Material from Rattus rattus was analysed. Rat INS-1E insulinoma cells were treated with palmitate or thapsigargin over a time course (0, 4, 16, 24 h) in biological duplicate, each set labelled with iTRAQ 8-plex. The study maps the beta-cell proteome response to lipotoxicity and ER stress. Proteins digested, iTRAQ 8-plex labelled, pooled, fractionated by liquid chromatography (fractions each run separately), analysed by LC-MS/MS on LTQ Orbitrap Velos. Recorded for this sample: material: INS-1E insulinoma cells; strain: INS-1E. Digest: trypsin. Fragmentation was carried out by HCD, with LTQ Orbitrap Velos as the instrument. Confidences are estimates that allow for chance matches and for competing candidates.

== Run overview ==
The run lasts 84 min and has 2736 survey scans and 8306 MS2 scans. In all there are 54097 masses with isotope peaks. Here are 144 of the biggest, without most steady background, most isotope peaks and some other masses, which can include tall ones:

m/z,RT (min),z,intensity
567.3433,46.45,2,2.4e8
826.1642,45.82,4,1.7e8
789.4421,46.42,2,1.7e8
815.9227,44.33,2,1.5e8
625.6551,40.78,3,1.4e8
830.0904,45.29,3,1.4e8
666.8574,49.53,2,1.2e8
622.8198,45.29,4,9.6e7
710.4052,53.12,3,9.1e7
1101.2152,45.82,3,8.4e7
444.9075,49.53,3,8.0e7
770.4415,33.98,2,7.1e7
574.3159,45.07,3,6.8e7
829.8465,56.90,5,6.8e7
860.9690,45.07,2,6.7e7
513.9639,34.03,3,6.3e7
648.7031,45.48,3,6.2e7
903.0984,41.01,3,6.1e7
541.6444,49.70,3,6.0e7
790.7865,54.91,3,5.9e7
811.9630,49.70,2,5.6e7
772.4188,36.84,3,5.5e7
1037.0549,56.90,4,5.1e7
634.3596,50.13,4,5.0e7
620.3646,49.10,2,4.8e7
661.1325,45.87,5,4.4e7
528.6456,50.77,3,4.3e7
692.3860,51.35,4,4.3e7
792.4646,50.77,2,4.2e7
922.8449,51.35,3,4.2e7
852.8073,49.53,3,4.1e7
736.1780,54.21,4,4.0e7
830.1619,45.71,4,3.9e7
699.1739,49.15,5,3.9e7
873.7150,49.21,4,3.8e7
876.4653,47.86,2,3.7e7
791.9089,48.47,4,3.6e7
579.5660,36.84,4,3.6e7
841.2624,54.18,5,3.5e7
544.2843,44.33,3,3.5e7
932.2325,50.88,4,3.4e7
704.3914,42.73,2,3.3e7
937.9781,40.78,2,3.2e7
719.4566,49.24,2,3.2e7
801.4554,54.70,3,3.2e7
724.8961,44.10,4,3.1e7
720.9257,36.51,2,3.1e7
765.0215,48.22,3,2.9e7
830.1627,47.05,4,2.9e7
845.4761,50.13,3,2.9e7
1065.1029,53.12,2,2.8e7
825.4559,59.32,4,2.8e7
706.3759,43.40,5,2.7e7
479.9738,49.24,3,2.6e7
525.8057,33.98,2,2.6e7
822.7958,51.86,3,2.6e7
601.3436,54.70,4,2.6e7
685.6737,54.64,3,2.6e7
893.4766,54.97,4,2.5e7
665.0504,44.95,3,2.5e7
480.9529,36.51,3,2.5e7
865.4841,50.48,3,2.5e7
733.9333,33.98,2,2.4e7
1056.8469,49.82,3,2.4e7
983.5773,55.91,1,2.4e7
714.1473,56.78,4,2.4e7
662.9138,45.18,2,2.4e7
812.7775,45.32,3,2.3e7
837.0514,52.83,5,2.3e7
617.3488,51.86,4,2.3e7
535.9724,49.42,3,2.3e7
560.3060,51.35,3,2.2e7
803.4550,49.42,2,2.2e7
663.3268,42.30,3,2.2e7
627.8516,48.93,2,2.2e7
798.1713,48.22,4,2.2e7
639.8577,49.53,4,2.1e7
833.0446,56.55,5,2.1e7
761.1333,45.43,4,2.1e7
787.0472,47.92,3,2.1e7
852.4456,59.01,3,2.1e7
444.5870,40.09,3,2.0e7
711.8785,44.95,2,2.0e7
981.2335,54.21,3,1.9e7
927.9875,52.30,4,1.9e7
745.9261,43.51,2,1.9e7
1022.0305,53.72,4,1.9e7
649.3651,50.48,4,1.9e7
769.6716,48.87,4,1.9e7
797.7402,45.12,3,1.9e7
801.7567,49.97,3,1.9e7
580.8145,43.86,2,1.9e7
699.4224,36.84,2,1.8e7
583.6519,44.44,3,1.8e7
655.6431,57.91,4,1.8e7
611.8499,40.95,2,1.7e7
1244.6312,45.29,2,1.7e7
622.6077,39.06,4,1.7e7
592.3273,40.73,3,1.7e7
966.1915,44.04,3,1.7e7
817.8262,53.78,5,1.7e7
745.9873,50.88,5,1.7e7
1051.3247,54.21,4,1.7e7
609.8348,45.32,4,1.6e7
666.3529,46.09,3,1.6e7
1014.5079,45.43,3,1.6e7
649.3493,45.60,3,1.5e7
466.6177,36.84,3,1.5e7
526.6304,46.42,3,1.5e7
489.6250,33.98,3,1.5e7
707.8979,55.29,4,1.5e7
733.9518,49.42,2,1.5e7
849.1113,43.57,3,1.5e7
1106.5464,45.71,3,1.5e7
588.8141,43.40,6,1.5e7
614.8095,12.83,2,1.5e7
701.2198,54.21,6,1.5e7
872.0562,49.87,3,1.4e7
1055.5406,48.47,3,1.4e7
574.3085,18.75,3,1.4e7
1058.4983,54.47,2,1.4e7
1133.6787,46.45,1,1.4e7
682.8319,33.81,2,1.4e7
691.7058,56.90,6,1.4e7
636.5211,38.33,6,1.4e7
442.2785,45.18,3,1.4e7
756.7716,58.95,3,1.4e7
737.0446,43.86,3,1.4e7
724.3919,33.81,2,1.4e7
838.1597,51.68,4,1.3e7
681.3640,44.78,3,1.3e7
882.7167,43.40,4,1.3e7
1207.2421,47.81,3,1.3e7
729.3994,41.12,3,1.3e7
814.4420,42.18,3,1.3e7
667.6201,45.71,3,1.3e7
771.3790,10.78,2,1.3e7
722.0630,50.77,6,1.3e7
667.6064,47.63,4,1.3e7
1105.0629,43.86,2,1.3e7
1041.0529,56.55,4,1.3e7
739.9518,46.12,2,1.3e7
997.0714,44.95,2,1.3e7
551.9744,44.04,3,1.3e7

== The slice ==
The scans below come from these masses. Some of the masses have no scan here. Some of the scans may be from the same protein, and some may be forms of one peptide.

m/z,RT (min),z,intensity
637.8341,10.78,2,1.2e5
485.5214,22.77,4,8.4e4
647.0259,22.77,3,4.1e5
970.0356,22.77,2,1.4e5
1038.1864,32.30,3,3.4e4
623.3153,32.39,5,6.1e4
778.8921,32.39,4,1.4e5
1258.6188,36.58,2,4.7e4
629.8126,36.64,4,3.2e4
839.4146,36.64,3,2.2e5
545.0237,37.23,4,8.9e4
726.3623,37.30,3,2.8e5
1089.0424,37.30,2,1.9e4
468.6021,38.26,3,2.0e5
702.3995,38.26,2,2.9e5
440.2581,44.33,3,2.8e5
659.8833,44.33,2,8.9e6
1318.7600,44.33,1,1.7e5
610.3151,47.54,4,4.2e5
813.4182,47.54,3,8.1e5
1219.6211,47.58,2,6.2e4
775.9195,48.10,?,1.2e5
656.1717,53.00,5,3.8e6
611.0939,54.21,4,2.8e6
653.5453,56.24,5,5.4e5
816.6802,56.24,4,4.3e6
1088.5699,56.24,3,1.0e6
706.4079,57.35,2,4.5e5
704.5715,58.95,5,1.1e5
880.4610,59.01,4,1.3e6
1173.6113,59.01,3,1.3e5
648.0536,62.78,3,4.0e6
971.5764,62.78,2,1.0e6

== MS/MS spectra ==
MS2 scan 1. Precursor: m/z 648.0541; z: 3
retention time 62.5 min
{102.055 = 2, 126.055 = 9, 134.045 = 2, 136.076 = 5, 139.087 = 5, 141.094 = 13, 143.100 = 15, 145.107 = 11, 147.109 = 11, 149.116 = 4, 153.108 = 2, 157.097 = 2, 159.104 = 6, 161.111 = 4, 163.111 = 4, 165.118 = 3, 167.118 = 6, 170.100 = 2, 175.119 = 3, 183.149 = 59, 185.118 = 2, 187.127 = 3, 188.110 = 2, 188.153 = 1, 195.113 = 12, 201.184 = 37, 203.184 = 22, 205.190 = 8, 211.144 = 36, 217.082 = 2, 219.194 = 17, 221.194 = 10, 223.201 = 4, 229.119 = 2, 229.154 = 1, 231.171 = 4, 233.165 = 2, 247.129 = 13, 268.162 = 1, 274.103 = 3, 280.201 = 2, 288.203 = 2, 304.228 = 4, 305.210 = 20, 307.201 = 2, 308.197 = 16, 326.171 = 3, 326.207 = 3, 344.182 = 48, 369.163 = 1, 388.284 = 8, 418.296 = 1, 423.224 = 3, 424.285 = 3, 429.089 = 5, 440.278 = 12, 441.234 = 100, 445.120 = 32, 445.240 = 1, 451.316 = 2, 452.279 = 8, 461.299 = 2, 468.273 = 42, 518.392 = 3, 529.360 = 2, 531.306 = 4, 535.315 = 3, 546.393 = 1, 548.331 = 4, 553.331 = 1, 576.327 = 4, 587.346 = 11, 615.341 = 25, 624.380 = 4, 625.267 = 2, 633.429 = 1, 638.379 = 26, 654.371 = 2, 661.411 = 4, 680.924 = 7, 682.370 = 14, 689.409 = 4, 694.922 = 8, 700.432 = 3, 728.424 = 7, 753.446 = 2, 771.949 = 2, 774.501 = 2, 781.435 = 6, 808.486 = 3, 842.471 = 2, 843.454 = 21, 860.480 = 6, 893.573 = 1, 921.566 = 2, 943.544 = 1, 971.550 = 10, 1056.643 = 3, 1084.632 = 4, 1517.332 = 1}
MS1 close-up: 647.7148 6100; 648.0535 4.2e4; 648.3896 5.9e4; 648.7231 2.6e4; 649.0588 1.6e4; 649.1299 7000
Fragment matches:
134.05,y1
247.13,y2
344.18,y3
441.23,y4
468.27,b1
615.34,b2
728.42,b3
843.45,b4
638.38,b5^2
694.92,b6^2
229.12,y2-18
326.17,y3-18
423.22,y4-18
440.28,a1
587.35,a2
700.43,a3
308.20,int(LPP)
661.41,int(IDK(+304.21))
774.50,int(IDK(+304.21)L)
808.49,int(FIDK(+304.21))
136.08,imm(Y)
305.21,tag ion
Assignment: (+304.21)-YFIDK(+304.21)LLPPID
Certainty: high
Protein: Acyl-protein thioesterase 1 (Lypla1, P70470, Rattus norvegicus)

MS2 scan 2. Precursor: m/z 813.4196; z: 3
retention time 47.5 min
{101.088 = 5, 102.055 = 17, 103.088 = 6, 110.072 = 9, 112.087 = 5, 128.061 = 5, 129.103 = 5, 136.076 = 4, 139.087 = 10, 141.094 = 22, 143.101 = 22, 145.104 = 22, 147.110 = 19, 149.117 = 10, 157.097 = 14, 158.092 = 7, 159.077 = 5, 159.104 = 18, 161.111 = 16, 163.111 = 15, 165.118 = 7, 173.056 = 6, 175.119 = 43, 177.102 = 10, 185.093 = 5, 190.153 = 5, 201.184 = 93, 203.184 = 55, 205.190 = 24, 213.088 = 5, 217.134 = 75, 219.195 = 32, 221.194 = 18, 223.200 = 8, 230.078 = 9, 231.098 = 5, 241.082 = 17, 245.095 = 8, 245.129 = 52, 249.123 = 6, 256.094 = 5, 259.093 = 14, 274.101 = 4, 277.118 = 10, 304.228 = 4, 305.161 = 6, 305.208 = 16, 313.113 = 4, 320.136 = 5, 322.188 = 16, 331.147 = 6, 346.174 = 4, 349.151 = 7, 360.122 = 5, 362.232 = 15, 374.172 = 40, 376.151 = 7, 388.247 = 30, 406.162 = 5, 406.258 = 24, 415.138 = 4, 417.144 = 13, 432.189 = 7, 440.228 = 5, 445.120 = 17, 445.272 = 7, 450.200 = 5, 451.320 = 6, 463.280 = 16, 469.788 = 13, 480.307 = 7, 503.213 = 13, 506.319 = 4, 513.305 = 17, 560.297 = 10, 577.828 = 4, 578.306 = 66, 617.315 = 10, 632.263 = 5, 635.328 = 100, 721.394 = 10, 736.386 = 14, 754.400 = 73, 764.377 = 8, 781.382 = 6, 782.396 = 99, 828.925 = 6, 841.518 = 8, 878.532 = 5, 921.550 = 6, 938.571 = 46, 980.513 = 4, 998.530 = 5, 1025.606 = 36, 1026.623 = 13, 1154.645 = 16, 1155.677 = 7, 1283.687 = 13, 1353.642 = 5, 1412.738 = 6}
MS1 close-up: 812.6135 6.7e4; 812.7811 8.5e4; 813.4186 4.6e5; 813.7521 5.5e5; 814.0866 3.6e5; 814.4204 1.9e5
Fragment matches:
175.12,y1
322.19,y2
841.52,y4
938.57,y5
469.79,y5^2
1025.61,y6
513.31,y6^2
1154.65,y7
577.83,y7^2
1283.69,y8
1412.74,y9
828.93,y11^2
406.26,b1
463.28,b2
578.31,b3
635.33,b4
782.40,b5
158.09,y1-17
305.16,y2-17
921.55,y5-17
445.27,b2-18
560.30,b3-18
617.32,b4-18
764.38,b5-18
754.40,a5
230.08,int(GDG)
374.17,int(PFE)
406.16,int(FEE)
503.21,int(PFEE)
632.26,int(PFEEE)
102.06,imm(E)
112.09,imm(R-17)
305.21,tag ion
1026.62,y6 iso1
Assignment: (+304.21)-TGDGFPFEEESPSK(+304.21)FR
Certainty: high
Protein: DNA helicase B (Helb, D4AAN8, Rattus norvegicus)

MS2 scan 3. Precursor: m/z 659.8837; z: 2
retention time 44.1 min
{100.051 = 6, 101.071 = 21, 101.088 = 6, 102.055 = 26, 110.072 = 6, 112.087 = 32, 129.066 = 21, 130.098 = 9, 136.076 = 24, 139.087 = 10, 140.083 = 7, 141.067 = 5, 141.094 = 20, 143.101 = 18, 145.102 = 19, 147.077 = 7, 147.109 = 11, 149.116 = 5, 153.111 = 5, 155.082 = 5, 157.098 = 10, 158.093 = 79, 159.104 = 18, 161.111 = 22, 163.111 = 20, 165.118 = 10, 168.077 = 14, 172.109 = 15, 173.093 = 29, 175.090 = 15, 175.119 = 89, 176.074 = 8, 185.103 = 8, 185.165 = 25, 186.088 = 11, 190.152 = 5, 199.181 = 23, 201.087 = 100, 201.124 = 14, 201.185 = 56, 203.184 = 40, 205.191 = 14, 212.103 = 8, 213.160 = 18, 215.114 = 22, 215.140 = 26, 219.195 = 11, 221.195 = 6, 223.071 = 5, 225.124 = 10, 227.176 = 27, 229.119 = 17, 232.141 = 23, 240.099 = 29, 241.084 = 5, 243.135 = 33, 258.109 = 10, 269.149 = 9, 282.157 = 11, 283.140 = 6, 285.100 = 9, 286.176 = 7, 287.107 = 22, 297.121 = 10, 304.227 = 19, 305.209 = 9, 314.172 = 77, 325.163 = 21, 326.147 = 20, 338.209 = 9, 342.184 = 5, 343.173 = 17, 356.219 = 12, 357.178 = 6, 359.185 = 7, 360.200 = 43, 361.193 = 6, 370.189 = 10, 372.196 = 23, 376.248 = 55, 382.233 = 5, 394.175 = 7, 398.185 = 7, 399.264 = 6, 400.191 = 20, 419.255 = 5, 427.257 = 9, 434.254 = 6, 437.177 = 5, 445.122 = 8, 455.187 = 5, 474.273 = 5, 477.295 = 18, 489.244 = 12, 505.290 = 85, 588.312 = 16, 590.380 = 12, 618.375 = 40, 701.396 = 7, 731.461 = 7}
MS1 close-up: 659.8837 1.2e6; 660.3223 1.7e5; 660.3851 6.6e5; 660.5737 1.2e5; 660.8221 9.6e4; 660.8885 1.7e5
Fragment matches:
175.12,y1
232.14,y2
360.20,y3
489.24,y4
588.31,y5
701.40,y6
376.25,b1
505.29,b2
618.38,b3
731.46,b4
158.09,y1-17
215.11,y2-17
342.18,y3-18
343.17,y3-17
477.30,a2
590.38,a3
338.21,int(ELL-18)
356.22,int(ELL)
357.18,int(VEQ)
101.07,imm(Q)
102.06,imm(E)
112.09,imm(R-17)
305.21,tag ion
Assignment: (+304.21)-AELLVEQGR
Certainty: high
Protein: DNA repair protein RAD50 (Rad50, Q9JIL8, Rattus norvegicus)

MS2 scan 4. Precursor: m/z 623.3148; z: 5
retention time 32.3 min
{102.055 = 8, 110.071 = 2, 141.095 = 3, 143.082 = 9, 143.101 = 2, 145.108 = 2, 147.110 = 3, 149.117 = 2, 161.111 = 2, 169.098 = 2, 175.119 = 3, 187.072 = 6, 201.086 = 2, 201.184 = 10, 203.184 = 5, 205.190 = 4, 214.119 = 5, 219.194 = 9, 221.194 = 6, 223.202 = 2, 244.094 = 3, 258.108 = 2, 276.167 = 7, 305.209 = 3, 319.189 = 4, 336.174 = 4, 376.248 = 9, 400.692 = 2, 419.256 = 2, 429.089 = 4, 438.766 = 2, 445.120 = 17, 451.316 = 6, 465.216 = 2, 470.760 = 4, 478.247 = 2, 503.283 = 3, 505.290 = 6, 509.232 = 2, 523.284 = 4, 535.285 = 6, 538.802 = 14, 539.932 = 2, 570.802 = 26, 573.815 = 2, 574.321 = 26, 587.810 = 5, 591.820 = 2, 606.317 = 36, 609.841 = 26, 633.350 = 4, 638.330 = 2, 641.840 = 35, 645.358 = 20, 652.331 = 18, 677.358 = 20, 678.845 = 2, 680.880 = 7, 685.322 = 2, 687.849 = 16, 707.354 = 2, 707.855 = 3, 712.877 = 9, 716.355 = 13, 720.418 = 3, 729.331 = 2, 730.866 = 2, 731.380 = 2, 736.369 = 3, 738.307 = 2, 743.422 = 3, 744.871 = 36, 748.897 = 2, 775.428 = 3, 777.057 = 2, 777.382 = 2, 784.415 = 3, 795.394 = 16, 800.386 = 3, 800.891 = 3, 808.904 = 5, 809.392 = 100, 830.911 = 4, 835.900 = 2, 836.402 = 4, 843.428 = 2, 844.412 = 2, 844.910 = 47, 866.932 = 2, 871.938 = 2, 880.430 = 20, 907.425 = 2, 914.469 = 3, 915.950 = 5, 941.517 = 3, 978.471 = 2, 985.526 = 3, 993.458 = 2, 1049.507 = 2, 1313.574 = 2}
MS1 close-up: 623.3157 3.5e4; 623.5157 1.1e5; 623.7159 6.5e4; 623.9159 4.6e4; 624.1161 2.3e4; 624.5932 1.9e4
Fragment matches:
451.32,y1
784.42,y4
470.76,y5^2
535.29,y6^2
570.80,y7^2
606.32,y8^2
641.84,y9^2
677.36,y10^2
712.88,y11^2
376.25,b1
505.29,b2
633.35,b3
523.28,b6^2
587.81,b7^2
652.33,b8^2
687.85,b9^2
716.36,b10^2
744.87,b11^2
809.39,b12^2
844.91,b13^2
880.43,b14^2
915.95,b15^2
777.06,b20^3
720.42,y4-64
438.77,y5-64^2
503.28,y6-64^2
538.80,y7-64^2
574.32,y8-64^2
609.84,y9-64^2
645.36,y10-64^2
680.88,y11-64^2
678.85,b9-18^2
707.35,b10-18^2
800.39,b12-18^2
835.90,b13-18^2
836.40,b13-17^2
907.43,b15-17^2
978.47,b17-17^2
143.08,int(AA)
187.07,int(GE)
201.09,int(EA)
214.12,int(AAA)
244.09,int(GGE)
258.11,int(EQ)
102.06,imm(E)
305.21,tag ion
707.86,b10-18^2 iso1
777.38,b20^3 iso1
800.89,b12-18^2 iso1
Assignment: (+304.21)-AEQQQREEAGGEAAAAAAERGEM(+15.99)K(+304.21)
Certainty: high
Protein: AT-rich interaction domain 1A (Arid1a, D4A3E3, Rattus norvegicus)

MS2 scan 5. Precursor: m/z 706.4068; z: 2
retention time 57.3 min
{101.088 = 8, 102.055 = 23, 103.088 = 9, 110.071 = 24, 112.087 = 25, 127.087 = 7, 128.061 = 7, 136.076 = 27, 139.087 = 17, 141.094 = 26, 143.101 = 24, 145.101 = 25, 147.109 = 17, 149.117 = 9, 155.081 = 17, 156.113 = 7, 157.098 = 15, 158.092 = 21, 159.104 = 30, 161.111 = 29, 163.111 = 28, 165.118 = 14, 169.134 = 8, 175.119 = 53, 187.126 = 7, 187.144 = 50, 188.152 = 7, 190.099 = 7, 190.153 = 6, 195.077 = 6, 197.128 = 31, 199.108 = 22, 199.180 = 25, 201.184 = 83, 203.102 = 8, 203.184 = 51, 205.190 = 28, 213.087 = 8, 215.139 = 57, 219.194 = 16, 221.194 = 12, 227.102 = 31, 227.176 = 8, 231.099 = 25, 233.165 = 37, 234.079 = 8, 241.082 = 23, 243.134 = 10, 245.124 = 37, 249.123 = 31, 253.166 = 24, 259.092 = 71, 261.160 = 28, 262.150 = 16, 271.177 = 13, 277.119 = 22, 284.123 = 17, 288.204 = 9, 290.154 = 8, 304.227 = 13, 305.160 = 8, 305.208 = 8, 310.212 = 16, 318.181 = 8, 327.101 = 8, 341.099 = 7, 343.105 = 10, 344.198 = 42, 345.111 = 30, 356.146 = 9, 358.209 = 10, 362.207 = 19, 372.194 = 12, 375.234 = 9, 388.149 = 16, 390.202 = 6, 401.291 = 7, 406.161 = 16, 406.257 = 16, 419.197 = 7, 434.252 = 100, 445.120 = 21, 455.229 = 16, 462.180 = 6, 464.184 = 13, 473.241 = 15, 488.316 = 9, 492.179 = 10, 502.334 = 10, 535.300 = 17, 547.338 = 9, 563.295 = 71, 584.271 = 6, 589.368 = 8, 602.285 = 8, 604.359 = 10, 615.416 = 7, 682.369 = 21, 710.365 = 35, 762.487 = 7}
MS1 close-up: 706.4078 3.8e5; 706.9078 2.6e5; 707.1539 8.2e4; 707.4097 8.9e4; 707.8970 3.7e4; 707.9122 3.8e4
Fragment matches:
262.15,y2
375.23,y3
488.32,y4
589.37,y5
434.25,b1
563.30,b2
710.37,b3
245.12,y2-17
358.21,y3-17
406.26,a1
535.30,a2
682.37,a3
102.06,imm(E)
112.09,imm(R-17)
305.21,tag ion
Assignment: (+304.21)-EEFLTLIRS
Certainty: high
Protein: GTP cyclohydrolase 1 (Gch1, P22288, Rattus norvegicus)

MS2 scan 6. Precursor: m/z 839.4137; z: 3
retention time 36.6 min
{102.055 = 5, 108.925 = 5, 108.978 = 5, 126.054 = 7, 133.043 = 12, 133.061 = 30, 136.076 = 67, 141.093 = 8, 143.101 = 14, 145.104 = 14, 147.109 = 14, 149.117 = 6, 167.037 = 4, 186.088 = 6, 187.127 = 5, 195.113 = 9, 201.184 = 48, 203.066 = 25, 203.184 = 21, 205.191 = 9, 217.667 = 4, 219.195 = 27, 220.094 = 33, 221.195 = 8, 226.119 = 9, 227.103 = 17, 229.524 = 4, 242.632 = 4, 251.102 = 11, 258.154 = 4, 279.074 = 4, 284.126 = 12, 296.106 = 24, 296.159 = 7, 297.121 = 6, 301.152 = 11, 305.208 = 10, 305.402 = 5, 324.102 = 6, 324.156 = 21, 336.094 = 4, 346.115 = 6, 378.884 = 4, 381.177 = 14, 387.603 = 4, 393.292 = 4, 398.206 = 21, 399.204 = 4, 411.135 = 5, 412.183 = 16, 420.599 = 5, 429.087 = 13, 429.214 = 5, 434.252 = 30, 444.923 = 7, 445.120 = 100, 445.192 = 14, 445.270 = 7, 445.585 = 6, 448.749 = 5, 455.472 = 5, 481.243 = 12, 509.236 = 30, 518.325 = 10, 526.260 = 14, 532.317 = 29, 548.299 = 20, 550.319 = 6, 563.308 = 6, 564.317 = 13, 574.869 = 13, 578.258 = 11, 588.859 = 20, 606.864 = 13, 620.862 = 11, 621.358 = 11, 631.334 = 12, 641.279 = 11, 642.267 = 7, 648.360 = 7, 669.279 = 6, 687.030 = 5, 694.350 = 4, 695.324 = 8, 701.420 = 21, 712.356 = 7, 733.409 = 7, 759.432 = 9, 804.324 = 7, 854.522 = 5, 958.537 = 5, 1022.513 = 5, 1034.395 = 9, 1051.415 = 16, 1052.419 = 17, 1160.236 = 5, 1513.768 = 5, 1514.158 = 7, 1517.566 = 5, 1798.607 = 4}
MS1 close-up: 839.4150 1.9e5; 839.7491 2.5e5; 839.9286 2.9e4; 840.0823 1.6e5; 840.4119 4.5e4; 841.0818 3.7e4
Fragment matches:
133.06,y1
220.09,y2
1051.42,y9
434.25,b1
548.30,b2
695.32,b3
564.32,b4^2
620.86,b5^2
733.41,b7^2
203.07,y2-17
1034.40,y9-17
631.33,b3-64
284.13,int(PEG)
324.16,int(PPE)
346.12,int(GQC(+57.02))
381.18,int(PPEG)
411.14,int(C(+57.02)YS)
412.18,int(PEGQ)
509.24,int(PPEGQ)
102.06,imm(E)
133.04,imm(C(cam))
136.08,imm(Y)
305.21,tag ion
621.36,b5^2 iso1
1052.42,y9 iso1
Assignment: (+304.21)-ENM(+15.99)K(+304.21)LPQPPEGQC(+57.02)YSN
Certainty: high
Protein: Ubiquitin conjugating enzyme E2 V1 (Ube2v1l1, A0ABK0LZ33, Rattus norvegicus)

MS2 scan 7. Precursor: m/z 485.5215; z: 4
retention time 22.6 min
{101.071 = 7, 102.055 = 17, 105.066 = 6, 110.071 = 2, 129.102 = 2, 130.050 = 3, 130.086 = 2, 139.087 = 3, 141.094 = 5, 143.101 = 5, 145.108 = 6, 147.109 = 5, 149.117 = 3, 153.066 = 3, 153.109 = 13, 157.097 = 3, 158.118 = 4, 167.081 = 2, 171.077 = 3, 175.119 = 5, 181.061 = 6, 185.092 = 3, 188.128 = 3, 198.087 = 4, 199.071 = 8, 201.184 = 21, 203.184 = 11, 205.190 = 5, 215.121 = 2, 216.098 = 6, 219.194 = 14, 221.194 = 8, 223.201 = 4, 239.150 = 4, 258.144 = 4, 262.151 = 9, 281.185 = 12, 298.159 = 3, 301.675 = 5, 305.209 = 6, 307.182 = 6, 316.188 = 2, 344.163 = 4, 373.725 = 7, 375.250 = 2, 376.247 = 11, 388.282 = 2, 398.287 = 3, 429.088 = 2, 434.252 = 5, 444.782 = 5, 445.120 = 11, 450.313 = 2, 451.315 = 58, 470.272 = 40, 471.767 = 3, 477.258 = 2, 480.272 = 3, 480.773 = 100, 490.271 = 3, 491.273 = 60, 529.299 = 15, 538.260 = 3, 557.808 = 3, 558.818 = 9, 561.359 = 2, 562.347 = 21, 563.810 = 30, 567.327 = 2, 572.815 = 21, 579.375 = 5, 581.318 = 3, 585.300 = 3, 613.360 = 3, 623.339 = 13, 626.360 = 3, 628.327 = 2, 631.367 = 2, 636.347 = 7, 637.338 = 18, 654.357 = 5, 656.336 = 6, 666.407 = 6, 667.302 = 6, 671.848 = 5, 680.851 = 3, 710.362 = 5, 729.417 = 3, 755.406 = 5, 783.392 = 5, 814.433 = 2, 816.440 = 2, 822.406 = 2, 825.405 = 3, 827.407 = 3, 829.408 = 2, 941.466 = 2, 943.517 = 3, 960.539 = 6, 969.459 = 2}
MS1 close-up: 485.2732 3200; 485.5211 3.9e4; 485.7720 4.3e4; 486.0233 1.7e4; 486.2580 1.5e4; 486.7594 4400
Fragment matches:
451.32,y1
579.38,y2
666.41,y3
490.27,y6^2
376.25,b1
491.27,b2
373.73,b4^2
960.54,b6
480.77,b6^2
529.30,b7^2
572.82,b8^2
637.34,b9^2
680.85,b10^2
561.36,y2-18
729.42,b4-17
943.52,b6-17
471.77,b6-18^2
563.81,b8-18^2
628.33,b9-18^2
671.85,b10-18^2
562.35,a3
157.10,int(PS-28)
167.08,int(PS-18)
185.09,int(PS)
198.09,int(SQ-18)
216.10,int(SQ)
470.27,int(DVRV)
101.07,imm(Q)
102.06,imm(E)
305.21,tag ion
Assignment: (+304.21)-ADVRVDPSESQK(+304.21)
Certainty: high
Protein: Ectonucleotide pyrophosphatase/phosphodiesterase family member 3 (Enpp3, P97675, Rattus norvegicus)

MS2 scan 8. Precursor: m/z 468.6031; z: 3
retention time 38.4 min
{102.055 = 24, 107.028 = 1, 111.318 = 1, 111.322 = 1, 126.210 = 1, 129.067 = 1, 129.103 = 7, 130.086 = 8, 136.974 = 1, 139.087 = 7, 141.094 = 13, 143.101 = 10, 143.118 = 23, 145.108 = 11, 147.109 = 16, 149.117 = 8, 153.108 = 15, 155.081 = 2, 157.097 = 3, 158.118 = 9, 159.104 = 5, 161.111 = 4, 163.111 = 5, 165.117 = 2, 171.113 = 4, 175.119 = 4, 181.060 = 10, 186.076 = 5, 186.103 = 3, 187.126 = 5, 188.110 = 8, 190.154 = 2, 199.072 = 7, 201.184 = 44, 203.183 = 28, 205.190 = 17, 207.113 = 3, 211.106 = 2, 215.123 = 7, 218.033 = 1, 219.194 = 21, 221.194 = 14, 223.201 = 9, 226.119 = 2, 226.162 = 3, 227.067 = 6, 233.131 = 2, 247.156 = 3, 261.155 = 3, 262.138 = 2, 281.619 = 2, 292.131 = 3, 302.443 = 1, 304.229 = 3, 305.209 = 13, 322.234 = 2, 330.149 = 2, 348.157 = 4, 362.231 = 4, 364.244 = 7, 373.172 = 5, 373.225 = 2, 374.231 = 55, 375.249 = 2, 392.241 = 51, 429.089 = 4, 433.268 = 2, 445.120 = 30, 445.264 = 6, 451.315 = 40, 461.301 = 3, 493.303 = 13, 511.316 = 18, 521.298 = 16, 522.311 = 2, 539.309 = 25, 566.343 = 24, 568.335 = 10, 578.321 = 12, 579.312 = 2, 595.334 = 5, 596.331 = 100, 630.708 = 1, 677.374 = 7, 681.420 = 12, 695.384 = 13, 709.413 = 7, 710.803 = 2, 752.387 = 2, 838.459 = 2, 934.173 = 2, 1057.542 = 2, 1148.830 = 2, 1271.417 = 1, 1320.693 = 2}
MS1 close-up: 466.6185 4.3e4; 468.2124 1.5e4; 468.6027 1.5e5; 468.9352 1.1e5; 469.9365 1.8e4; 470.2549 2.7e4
Fragment matches:
451.32,y1
226.16,y1^2
566.34,y2
695.38,y3
392.24,b1
539.31,b2
596.33,b3
709.41,b4
838.46,b5
677.37,y3-18
521.30,b2-18
578.32,b3-18
364.24,a1
511.32,a2
568.34,a3
681.42,a4
102.06,imm(E)
305.21,tag ion
522.31,b2-18 iso1
Assignment: (+304.21)-SFGIEDK(+304.21)
Certainty: high
Protein: DNA repair protein RAD50 (Rad50, Q9JIL8, Rattus norvegicus)

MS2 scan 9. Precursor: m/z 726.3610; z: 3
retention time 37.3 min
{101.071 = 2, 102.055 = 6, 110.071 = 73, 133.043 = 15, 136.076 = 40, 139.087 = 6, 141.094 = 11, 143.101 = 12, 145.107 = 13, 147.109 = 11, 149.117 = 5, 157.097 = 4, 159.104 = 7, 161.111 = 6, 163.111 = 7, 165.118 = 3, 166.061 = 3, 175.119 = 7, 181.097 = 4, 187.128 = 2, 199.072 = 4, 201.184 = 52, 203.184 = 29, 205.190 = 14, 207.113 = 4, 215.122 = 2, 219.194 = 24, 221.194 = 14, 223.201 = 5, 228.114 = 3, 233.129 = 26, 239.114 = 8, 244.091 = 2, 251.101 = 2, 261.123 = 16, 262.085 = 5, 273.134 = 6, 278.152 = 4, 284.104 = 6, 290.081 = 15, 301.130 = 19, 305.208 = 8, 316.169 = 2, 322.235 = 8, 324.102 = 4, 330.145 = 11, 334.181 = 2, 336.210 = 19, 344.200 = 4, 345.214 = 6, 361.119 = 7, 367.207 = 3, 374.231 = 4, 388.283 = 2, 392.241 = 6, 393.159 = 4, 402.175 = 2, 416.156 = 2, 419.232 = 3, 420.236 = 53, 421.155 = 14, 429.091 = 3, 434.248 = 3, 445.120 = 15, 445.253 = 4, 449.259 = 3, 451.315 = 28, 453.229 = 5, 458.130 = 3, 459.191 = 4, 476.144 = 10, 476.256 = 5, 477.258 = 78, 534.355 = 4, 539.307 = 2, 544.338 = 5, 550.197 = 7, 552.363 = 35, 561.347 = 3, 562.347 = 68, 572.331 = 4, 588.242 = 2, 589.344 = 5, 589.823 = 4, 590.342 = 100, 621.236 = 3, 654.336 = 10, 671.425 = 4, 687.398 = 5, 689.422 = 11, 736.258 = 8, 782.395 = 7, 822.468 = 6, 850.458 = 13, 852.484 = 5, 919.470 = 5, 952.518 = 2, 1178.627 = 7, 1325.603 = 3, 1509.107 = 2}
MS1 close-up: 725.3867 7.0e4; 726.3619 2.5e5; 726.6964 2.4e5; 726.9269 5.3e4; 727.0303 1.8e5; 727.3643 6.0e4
Fragment matches:
451.32,y1
552.36,y2
689.42,y3
345.21,y3^2
852.48,y4
420.24,b1
477.26,b2
590.34,b3
687.40,b4
850.46,b5
1325.60,b9
534.36,y2-18
336.21,y3-18^2
572.33,b3-18
392.24,a1
449.26,a2
562.35,a3
822.47,a5
233.13,int(PY-28)
239.11,int(HT)
261.12,int(PY)
262.09,int(C(+57.02)E-28)
273.13,int(YH-28)
290.08,int(C(+57.02)E)
301.13,int(YH)
324.10,int(YC(+57.02))
361.12,int(C(+57.02)EA)
402.18,int(YHT)
416.16,int(DYH)
421.16,int(PYC(+57.02))
476.14,int(C(+57.02)EAD)
550.20,int(PYC(+57.02)E)
621.24,int(PYC(+57.02)EA)
736.26,int(PYC(+57.02)EAD)
102.06,imm(E)
110.07,imm(H)
133.04,imm(C(cam))
136.08,imm(Y)
305.21,tag ion
Assignment: (+304.21)-DGLPYC(+57.02)EADYHTK(+304.21)
Certainty: high
Protein: Actin-binding LIM protein 2 (Ablim2, Q6KC51, Rattus norvegicus)

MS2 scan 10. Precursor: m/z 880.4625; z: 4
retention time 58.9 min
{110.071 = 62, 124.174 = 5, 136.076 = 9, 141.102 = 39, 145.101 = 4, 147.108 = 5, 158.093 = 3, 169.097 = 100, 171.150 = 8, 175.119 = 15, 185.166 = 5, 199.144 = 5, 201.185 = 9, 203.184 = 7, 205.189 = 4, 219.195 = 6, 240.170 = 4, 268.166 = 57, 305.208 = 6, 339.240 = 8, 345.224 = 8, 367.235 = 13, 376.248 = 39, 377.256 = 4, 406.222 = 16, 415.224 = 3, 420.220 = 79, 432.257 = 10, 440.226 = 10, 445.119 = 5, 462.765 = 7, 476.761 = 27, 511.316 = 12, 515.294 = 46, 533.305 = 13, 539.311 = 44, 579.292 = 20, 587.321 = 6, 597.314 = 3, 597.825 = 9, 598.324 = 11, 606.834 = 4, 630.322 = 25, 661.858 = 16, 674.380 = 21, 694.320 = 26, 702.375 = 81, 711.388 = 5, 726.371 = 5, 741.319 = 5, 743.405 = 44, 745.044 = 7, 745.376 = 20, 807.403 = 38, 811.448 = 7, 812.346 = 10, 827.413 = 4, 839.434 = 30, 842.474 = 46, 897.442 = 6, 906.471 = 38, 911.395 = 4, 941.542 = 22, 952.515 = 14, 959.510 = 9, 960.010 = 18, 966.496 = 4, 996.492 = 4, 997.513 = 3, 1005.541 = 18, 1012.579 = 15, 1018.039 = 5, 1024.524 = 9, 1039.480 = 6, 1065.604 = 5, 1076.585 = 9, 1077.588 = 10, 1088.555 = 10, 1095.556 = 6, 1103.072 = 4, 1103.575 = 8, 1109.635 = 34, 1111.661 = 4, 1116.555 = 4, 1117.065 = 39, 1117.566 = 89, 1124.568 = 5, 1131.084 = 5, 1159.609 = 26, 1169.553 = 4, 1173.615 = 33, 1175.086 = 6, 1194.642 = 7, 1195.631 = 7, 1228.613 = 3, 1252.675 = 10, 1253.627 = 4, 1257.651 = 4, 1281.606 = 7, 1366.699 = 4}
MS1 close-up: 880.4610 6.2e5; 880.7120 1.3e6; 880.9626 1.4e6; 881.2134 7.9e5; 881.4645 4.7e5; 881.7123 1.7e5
Fragment matches:
175.12,y1
345.22,y3
432.26,y4
579.29,y5
694.32,y6
807.40,y7
906.47,y8
1005.54,y9
1076.59,y10
1173.62,y11
587.32,y11^2
376.25,b1
539.31,b2
702.38,b3
839.43,b4
420.22,b4^2
952.52,b5
476.76,b5^2
1065.60,b6
533.31,b6^2
1194.64,b7
597.83,b7^2
661.86,b8^2
711.39,b9^2
959.51,b14^2
1088.56,b16^2
1117.07,b17^2
745.04,b17^3
1257.65,b20^2
158.09,y1-17
415.22,y4-17
515.29,y5-64
630.32,y6-64
743.41,y7-64
842.47,y8-64
941.54,y9-64
1012.58,y10-64
1109.64,y11-64
511.32,a2
674.38,a3
811.45,a4
141.10,int(AP-28)
169.10,int(AP)
171.15,int(VV-28)
199.14,int(VV)
268.17,int(VAP)
367.24,int(PAVV)
110.07,imm(H)
136.08,imm(Y)
305.21,tag ion
377.26,b1 iso1
598.32,b7^2 iso1
960.01,b14^2 iso1
1077.59,y10 iso1
1117.57,b17^2 iso1
1195.63,b7 iso1
Assignment: (+304.21)-AYYHLLEQVAPRGDEEGIPAVVIDM(+15.99)SGLR
Certainty: high
Protein: Lymphocyte cytosolic protein 1 (Lcp1, A0A8I6G984, Rattus norvegicus)

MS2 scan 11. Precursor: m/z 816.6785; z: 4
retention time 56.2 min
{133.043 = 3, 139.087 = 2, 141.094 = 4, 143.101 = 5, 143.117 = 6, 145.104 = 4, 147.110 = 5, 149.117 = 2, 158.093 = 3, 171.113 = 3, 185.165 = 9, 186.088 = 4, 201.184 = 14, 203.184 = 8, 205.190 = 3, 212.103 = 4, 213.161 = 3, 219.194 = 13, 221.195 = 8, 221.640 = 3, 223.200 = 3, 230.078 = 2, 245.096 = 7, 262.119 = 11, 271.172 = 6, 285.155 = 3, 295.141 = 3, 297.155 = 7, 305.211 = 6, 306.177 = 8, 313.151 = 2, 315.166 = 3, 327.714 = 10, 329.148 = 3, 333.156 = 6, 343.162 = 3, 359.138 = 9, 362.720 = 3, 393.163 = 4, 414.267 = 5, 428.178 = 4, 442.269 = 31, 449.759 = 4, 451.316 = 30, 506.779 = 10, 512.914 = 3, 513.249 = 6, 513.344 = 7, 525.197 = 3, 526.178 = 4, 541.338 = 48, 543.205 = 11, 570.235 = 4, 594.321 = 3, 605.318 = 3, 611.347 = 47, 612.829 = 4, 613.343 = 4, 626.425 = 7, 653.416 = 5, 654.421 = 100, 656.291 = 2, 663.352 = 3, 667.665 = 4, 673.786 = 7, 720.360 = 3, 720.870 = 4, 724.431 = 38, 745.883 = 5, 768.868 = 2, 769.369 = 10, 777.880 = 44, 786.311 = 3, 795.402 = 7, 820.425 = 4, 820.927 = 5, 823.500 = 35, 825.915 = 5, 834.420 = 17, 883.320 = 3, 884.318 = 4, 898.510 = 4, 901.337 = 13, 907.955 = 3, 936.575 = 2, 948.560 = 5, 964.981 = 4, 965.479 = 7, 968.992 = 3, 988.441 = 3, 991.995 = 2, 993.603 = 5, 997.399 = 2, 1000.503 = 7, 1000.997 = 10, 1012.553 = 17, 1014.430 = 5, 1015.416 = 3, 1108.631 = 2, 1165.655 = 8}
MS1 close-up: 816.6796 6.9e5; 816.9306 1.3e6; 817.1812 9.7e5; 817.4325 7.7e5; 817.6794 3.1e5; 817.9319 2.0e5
Fragment matches:
451.32,y1
611.35,y2
306.18,y2^2
724.43,y3
362.72,y3^2
823.50,y4
936.58,y5
993.60,y6
1108.63,y7
1165.66,y8
442.27,b1
221.64,b1^2
541.34,b2
271.17,b2^2
654.42,b3
327.71,b3^2
898.51,b5
449.76,b5^2
1012.55,b6
506.78,b6^2
720.36,b10^2
777.88,b11^2
834.42,b12^2
907.96,b13^2
964.98,b14^2
1000.50,b15^2
594.32,y2-17
948.56,b6-64
768.87,b11-18^2
769.37,b11-17^2
825.92,b12-17^2
513.34,a2
626.43,a3
143.12,int(AV-28)
158.09,int(NA-28)
171.11,int(AV)
185.17,int(VI-28)
186.09,int(NA)
212.10,int(NP)
213.16,int(VI)
230.08,int(GDG)
245.10,int(PM(+15.99))
262.12,int(FN)
285.16,int(NAV)
295.14,int(PNT-18)
313.15,int(PNT)
329.15,int(VGDG)
333.16,int(FNA)
343.16,int(AVGD)
359.14,int(PM(+15.99)N)
428.18,int(PNTD)
543.21,int(PNTDD)
570.24,int(PM(+15.99)NPN)
656.29,int(PNTDDL)
133.04,imm(C(cam))
305.21,tag ion
720.87,b10^2 iso1
965.48,b14^2 iso1
1001.00,b15^2 iso1
Assignment: (+304.21)-HVIPM(+15.99)NPNTDDLFNAVGDGIVLC(+57.02)K(+304.21)
Certainty: high
Protein: Lymphocyte cytosolic protein 1 (Lcp1, A0A8I6G984, Rattus norvegicus)

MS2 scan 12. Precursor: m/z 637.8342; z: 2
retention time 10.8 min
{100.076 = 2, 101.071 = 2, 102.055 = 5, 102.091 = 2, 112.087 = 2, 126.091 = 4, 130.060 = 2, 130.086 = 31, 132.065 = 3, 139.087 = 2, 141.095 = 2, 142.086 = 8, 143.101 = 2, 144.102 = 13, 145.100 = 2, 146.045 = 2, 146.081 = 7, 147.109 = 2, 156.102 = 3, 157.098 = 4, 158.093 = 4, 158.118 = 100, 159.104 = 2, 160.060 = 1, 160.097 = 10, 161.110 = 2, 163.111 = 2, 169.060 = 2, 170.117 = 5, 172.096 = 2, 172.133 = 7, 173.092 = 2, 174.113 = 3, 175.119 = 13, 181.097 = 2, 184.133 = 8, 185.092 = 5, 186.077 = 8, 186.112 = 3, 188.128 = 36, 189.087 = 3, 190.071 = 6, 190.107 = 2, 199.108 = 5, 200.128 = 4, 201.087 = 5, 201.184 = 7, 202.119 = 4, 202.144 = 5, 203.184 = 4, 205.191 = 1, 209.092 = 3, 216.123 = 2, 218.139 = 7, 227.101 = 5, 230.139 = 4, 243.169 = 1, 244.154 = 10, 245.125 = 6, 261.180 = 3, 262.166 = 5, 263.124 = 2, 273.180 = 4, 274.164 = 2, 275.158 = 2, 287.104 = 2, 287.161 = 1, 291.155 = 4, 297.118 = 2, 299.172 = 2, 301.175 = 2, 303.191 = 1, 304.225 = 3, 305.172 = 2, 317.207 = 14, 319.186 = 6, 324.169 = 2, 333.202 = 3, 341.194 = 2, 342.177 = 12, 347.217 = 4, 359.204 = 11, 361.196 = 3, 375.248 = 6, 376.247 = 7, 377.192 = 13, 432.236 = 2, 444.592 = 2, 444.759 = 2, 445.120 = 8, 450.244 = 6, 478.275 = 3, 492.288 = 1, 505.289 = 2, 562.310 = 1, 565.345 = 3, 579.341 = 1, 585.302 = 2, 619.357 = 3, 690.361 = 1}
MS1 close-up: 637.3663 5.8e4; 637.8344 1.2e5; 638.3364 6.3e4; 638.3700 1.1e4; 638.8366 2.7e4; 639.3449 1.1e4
Fragment matches:
175.12,y1
359.20,y3
585.30,y5
376.25,b1
505.29,b2
562.31,b3
690.36,b4
158.09,y1-17
245.13,y2-17
341.19,y3-18
342.18,y3-17
377.19,y7-17^2
101.07,imm(Q)
102.06,imm(E)
112.09,imm(R-17)
Assignment: (+304.21)-AEGQPEPSR
Certainty: fairly high
Protein: Receptor-type tyrosine-protein phosphatase-like N (Ptprn, Q63259, Rattus norvegicus)

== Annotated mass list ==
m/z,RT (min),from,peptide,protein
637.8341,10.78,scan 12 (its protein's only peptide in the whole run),(+304.21)-AEGQPEPSR,Ptprn (rests on one peptide)
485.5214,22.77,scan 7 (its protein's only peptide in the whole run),(+304.21)-ADVRVDPSESQK(+304.21),Enpp3 (rests on one peptide)
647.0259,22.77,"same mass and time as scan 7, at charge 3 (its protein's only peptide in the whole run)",(+304.21)-ADVRVDPSESQK(+304.21),Enpp3 (rests on one peptide)
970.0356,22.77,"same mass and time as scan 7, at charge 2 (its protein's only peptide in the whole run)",(+304.21)-ADVRVDPSESQK(+304.21),Enpp3 (rests on one peptide)
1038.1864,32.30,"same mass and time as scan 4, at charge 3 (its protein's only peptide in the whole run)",(+304.21)-AEQQQREEAGGEAAAAAAERGEM(+15.99)K(+304.21),Arid1a (rests on one peptide)
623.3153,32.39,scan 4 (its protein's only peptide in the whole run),(+304.21)-AEQQQREEAGGEAAAAAAERGEM(+15.99)K(+304.21),Arid1a (rests on one peptide)
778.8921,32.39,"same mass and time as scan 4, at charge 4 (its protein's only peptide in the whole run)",(+304.21)-AEQQQREEAGGEAAAAAAERGEM(+15.99)K(+304.21),Arid1a (rests on one peptide)
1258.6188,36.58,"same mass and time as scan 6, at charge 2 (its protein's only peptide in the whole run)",(+304.21)-ENM(+15.99)K(+304.21)LPQPPEGQC(+57.02)YSN,Ube2v1l1 (rests on one peptide)
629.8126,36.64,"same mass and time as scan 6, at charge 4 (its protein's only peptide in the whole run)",(+304.21)-ENM(+15.99)K(+304.21)LPQPPEGQC(+57.02)YSN,Ube2v1l1 (rests on one peptide)
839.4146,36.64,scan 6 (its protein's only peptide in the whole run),(+304.21)-ENM(+15.99)K(+304.21)LPQPPEGQC(+57.02)YSN,Ube2v1l1 (rests on one peptide)
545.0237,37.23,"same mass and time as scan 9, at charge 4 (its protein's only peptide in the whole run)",(+304.21)-DGLPYC(+57.02)EADYHTK(+304.21),Ablim2 (rests on one peptide)
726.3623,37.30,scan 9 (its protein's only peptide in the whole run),(+304.21)-DGLPYC(+57.02)EADYHTK(+304.21),Ablim2 (rests on one peptide)
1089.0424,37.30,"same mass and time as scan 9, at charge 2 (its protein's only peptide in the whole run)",(+304.21)-DGLPYC(+57.02)EADYHTK(+304.21),Ablim2 (rests on one peptide)
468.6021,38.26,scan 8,(+304.21)-SFGIEDK(+304.21),Rad50
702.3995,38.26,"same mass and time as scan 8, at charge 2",(+304.21)-SFGIEDK(+304.21),Rad50
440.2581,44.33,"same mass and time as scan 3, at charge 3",(+304.21)-AELLVEQGR,Rad50
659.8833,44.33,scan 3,(+304.21)-AELLVEQGR,Rad50
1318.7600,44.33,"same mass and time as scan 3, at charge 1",(+304.21)-AELLVEQGR,Rad50
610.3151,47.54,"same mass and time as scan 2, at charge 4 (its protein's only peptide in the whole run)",(+304.21)-TGDGFPFEEESPSK(+304.21)FR,Helb (rests on one peptide)
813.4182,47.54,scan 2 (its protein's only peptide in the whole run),(+304.21)-TGDGFPFEEESPSK(+304.21)FR,Helb (rests on one peptide)
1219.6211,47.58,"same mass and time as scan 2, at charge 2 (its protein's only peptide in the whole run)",(+304.21)-TGDGFPFEEESPSK(+304.21)FR,Helb (rests on one peptide)
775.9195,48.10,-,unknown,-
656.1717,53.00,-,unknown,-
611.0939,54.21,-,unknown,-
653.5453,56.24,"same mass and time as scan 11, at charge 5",(+304.21)-HVIPM(+15.99)NPNTDDLFNAVGDGIVLC(+57.02)K(+304.21),Lcp1
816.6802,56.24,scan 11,(+304.21)-HVIPM(+15.99)NPNTDDLFNAVGDGIVLC(+57.02)K(+304.21),Lcp1
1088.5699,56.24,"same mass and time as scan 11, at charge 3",(+304.21)-HVIPM(+15.99)NPNTDDLFNAVGDGIVLC(+57.02)K(+304.21),Lcp1
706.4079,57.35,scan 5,(+304.21)-EEFLTLIRS,Gch1
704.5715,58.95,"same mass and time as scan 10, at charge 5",(+304.21)-AYYHLLEQVAPRGDEEGIPAVVIDM(+15.99)SGLR,Lcp1
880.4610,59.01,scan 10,(+304.21)-AYYHLLEQVAPRGDEEGIPAVVIDM(+15.99)SGLR,Lcp1
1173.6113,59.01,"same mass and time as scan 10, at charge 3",(+304.21)-AYYHLLEQVAPRGDEEGIPAVVIDM(+15.99)SGLR,Lcp1
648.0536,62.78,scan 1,(+304.21)-YFIDK(+304.21)LLPPID,Lypla1
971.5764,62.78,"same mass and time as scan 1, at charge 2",(+304.21)-YFIDK(+304.21)LLPPID,Lypla1

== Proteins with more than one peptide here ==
- Scans 3 and 8: 2 peptides of DNA repair protein RAD50 (Rad50, Q9JIL8, Rattus norvegicus). These scans cover residues 14-20 and 344-352 of its 1312 residues.
- Scans 10 and 11: 2 peptides of Lymphocyte cytosolic protein 1 (Lcp1, A0A8I6G984, Rattus norvegicus). These scans cover residues 234-257 and 390-418 of its 719 residues.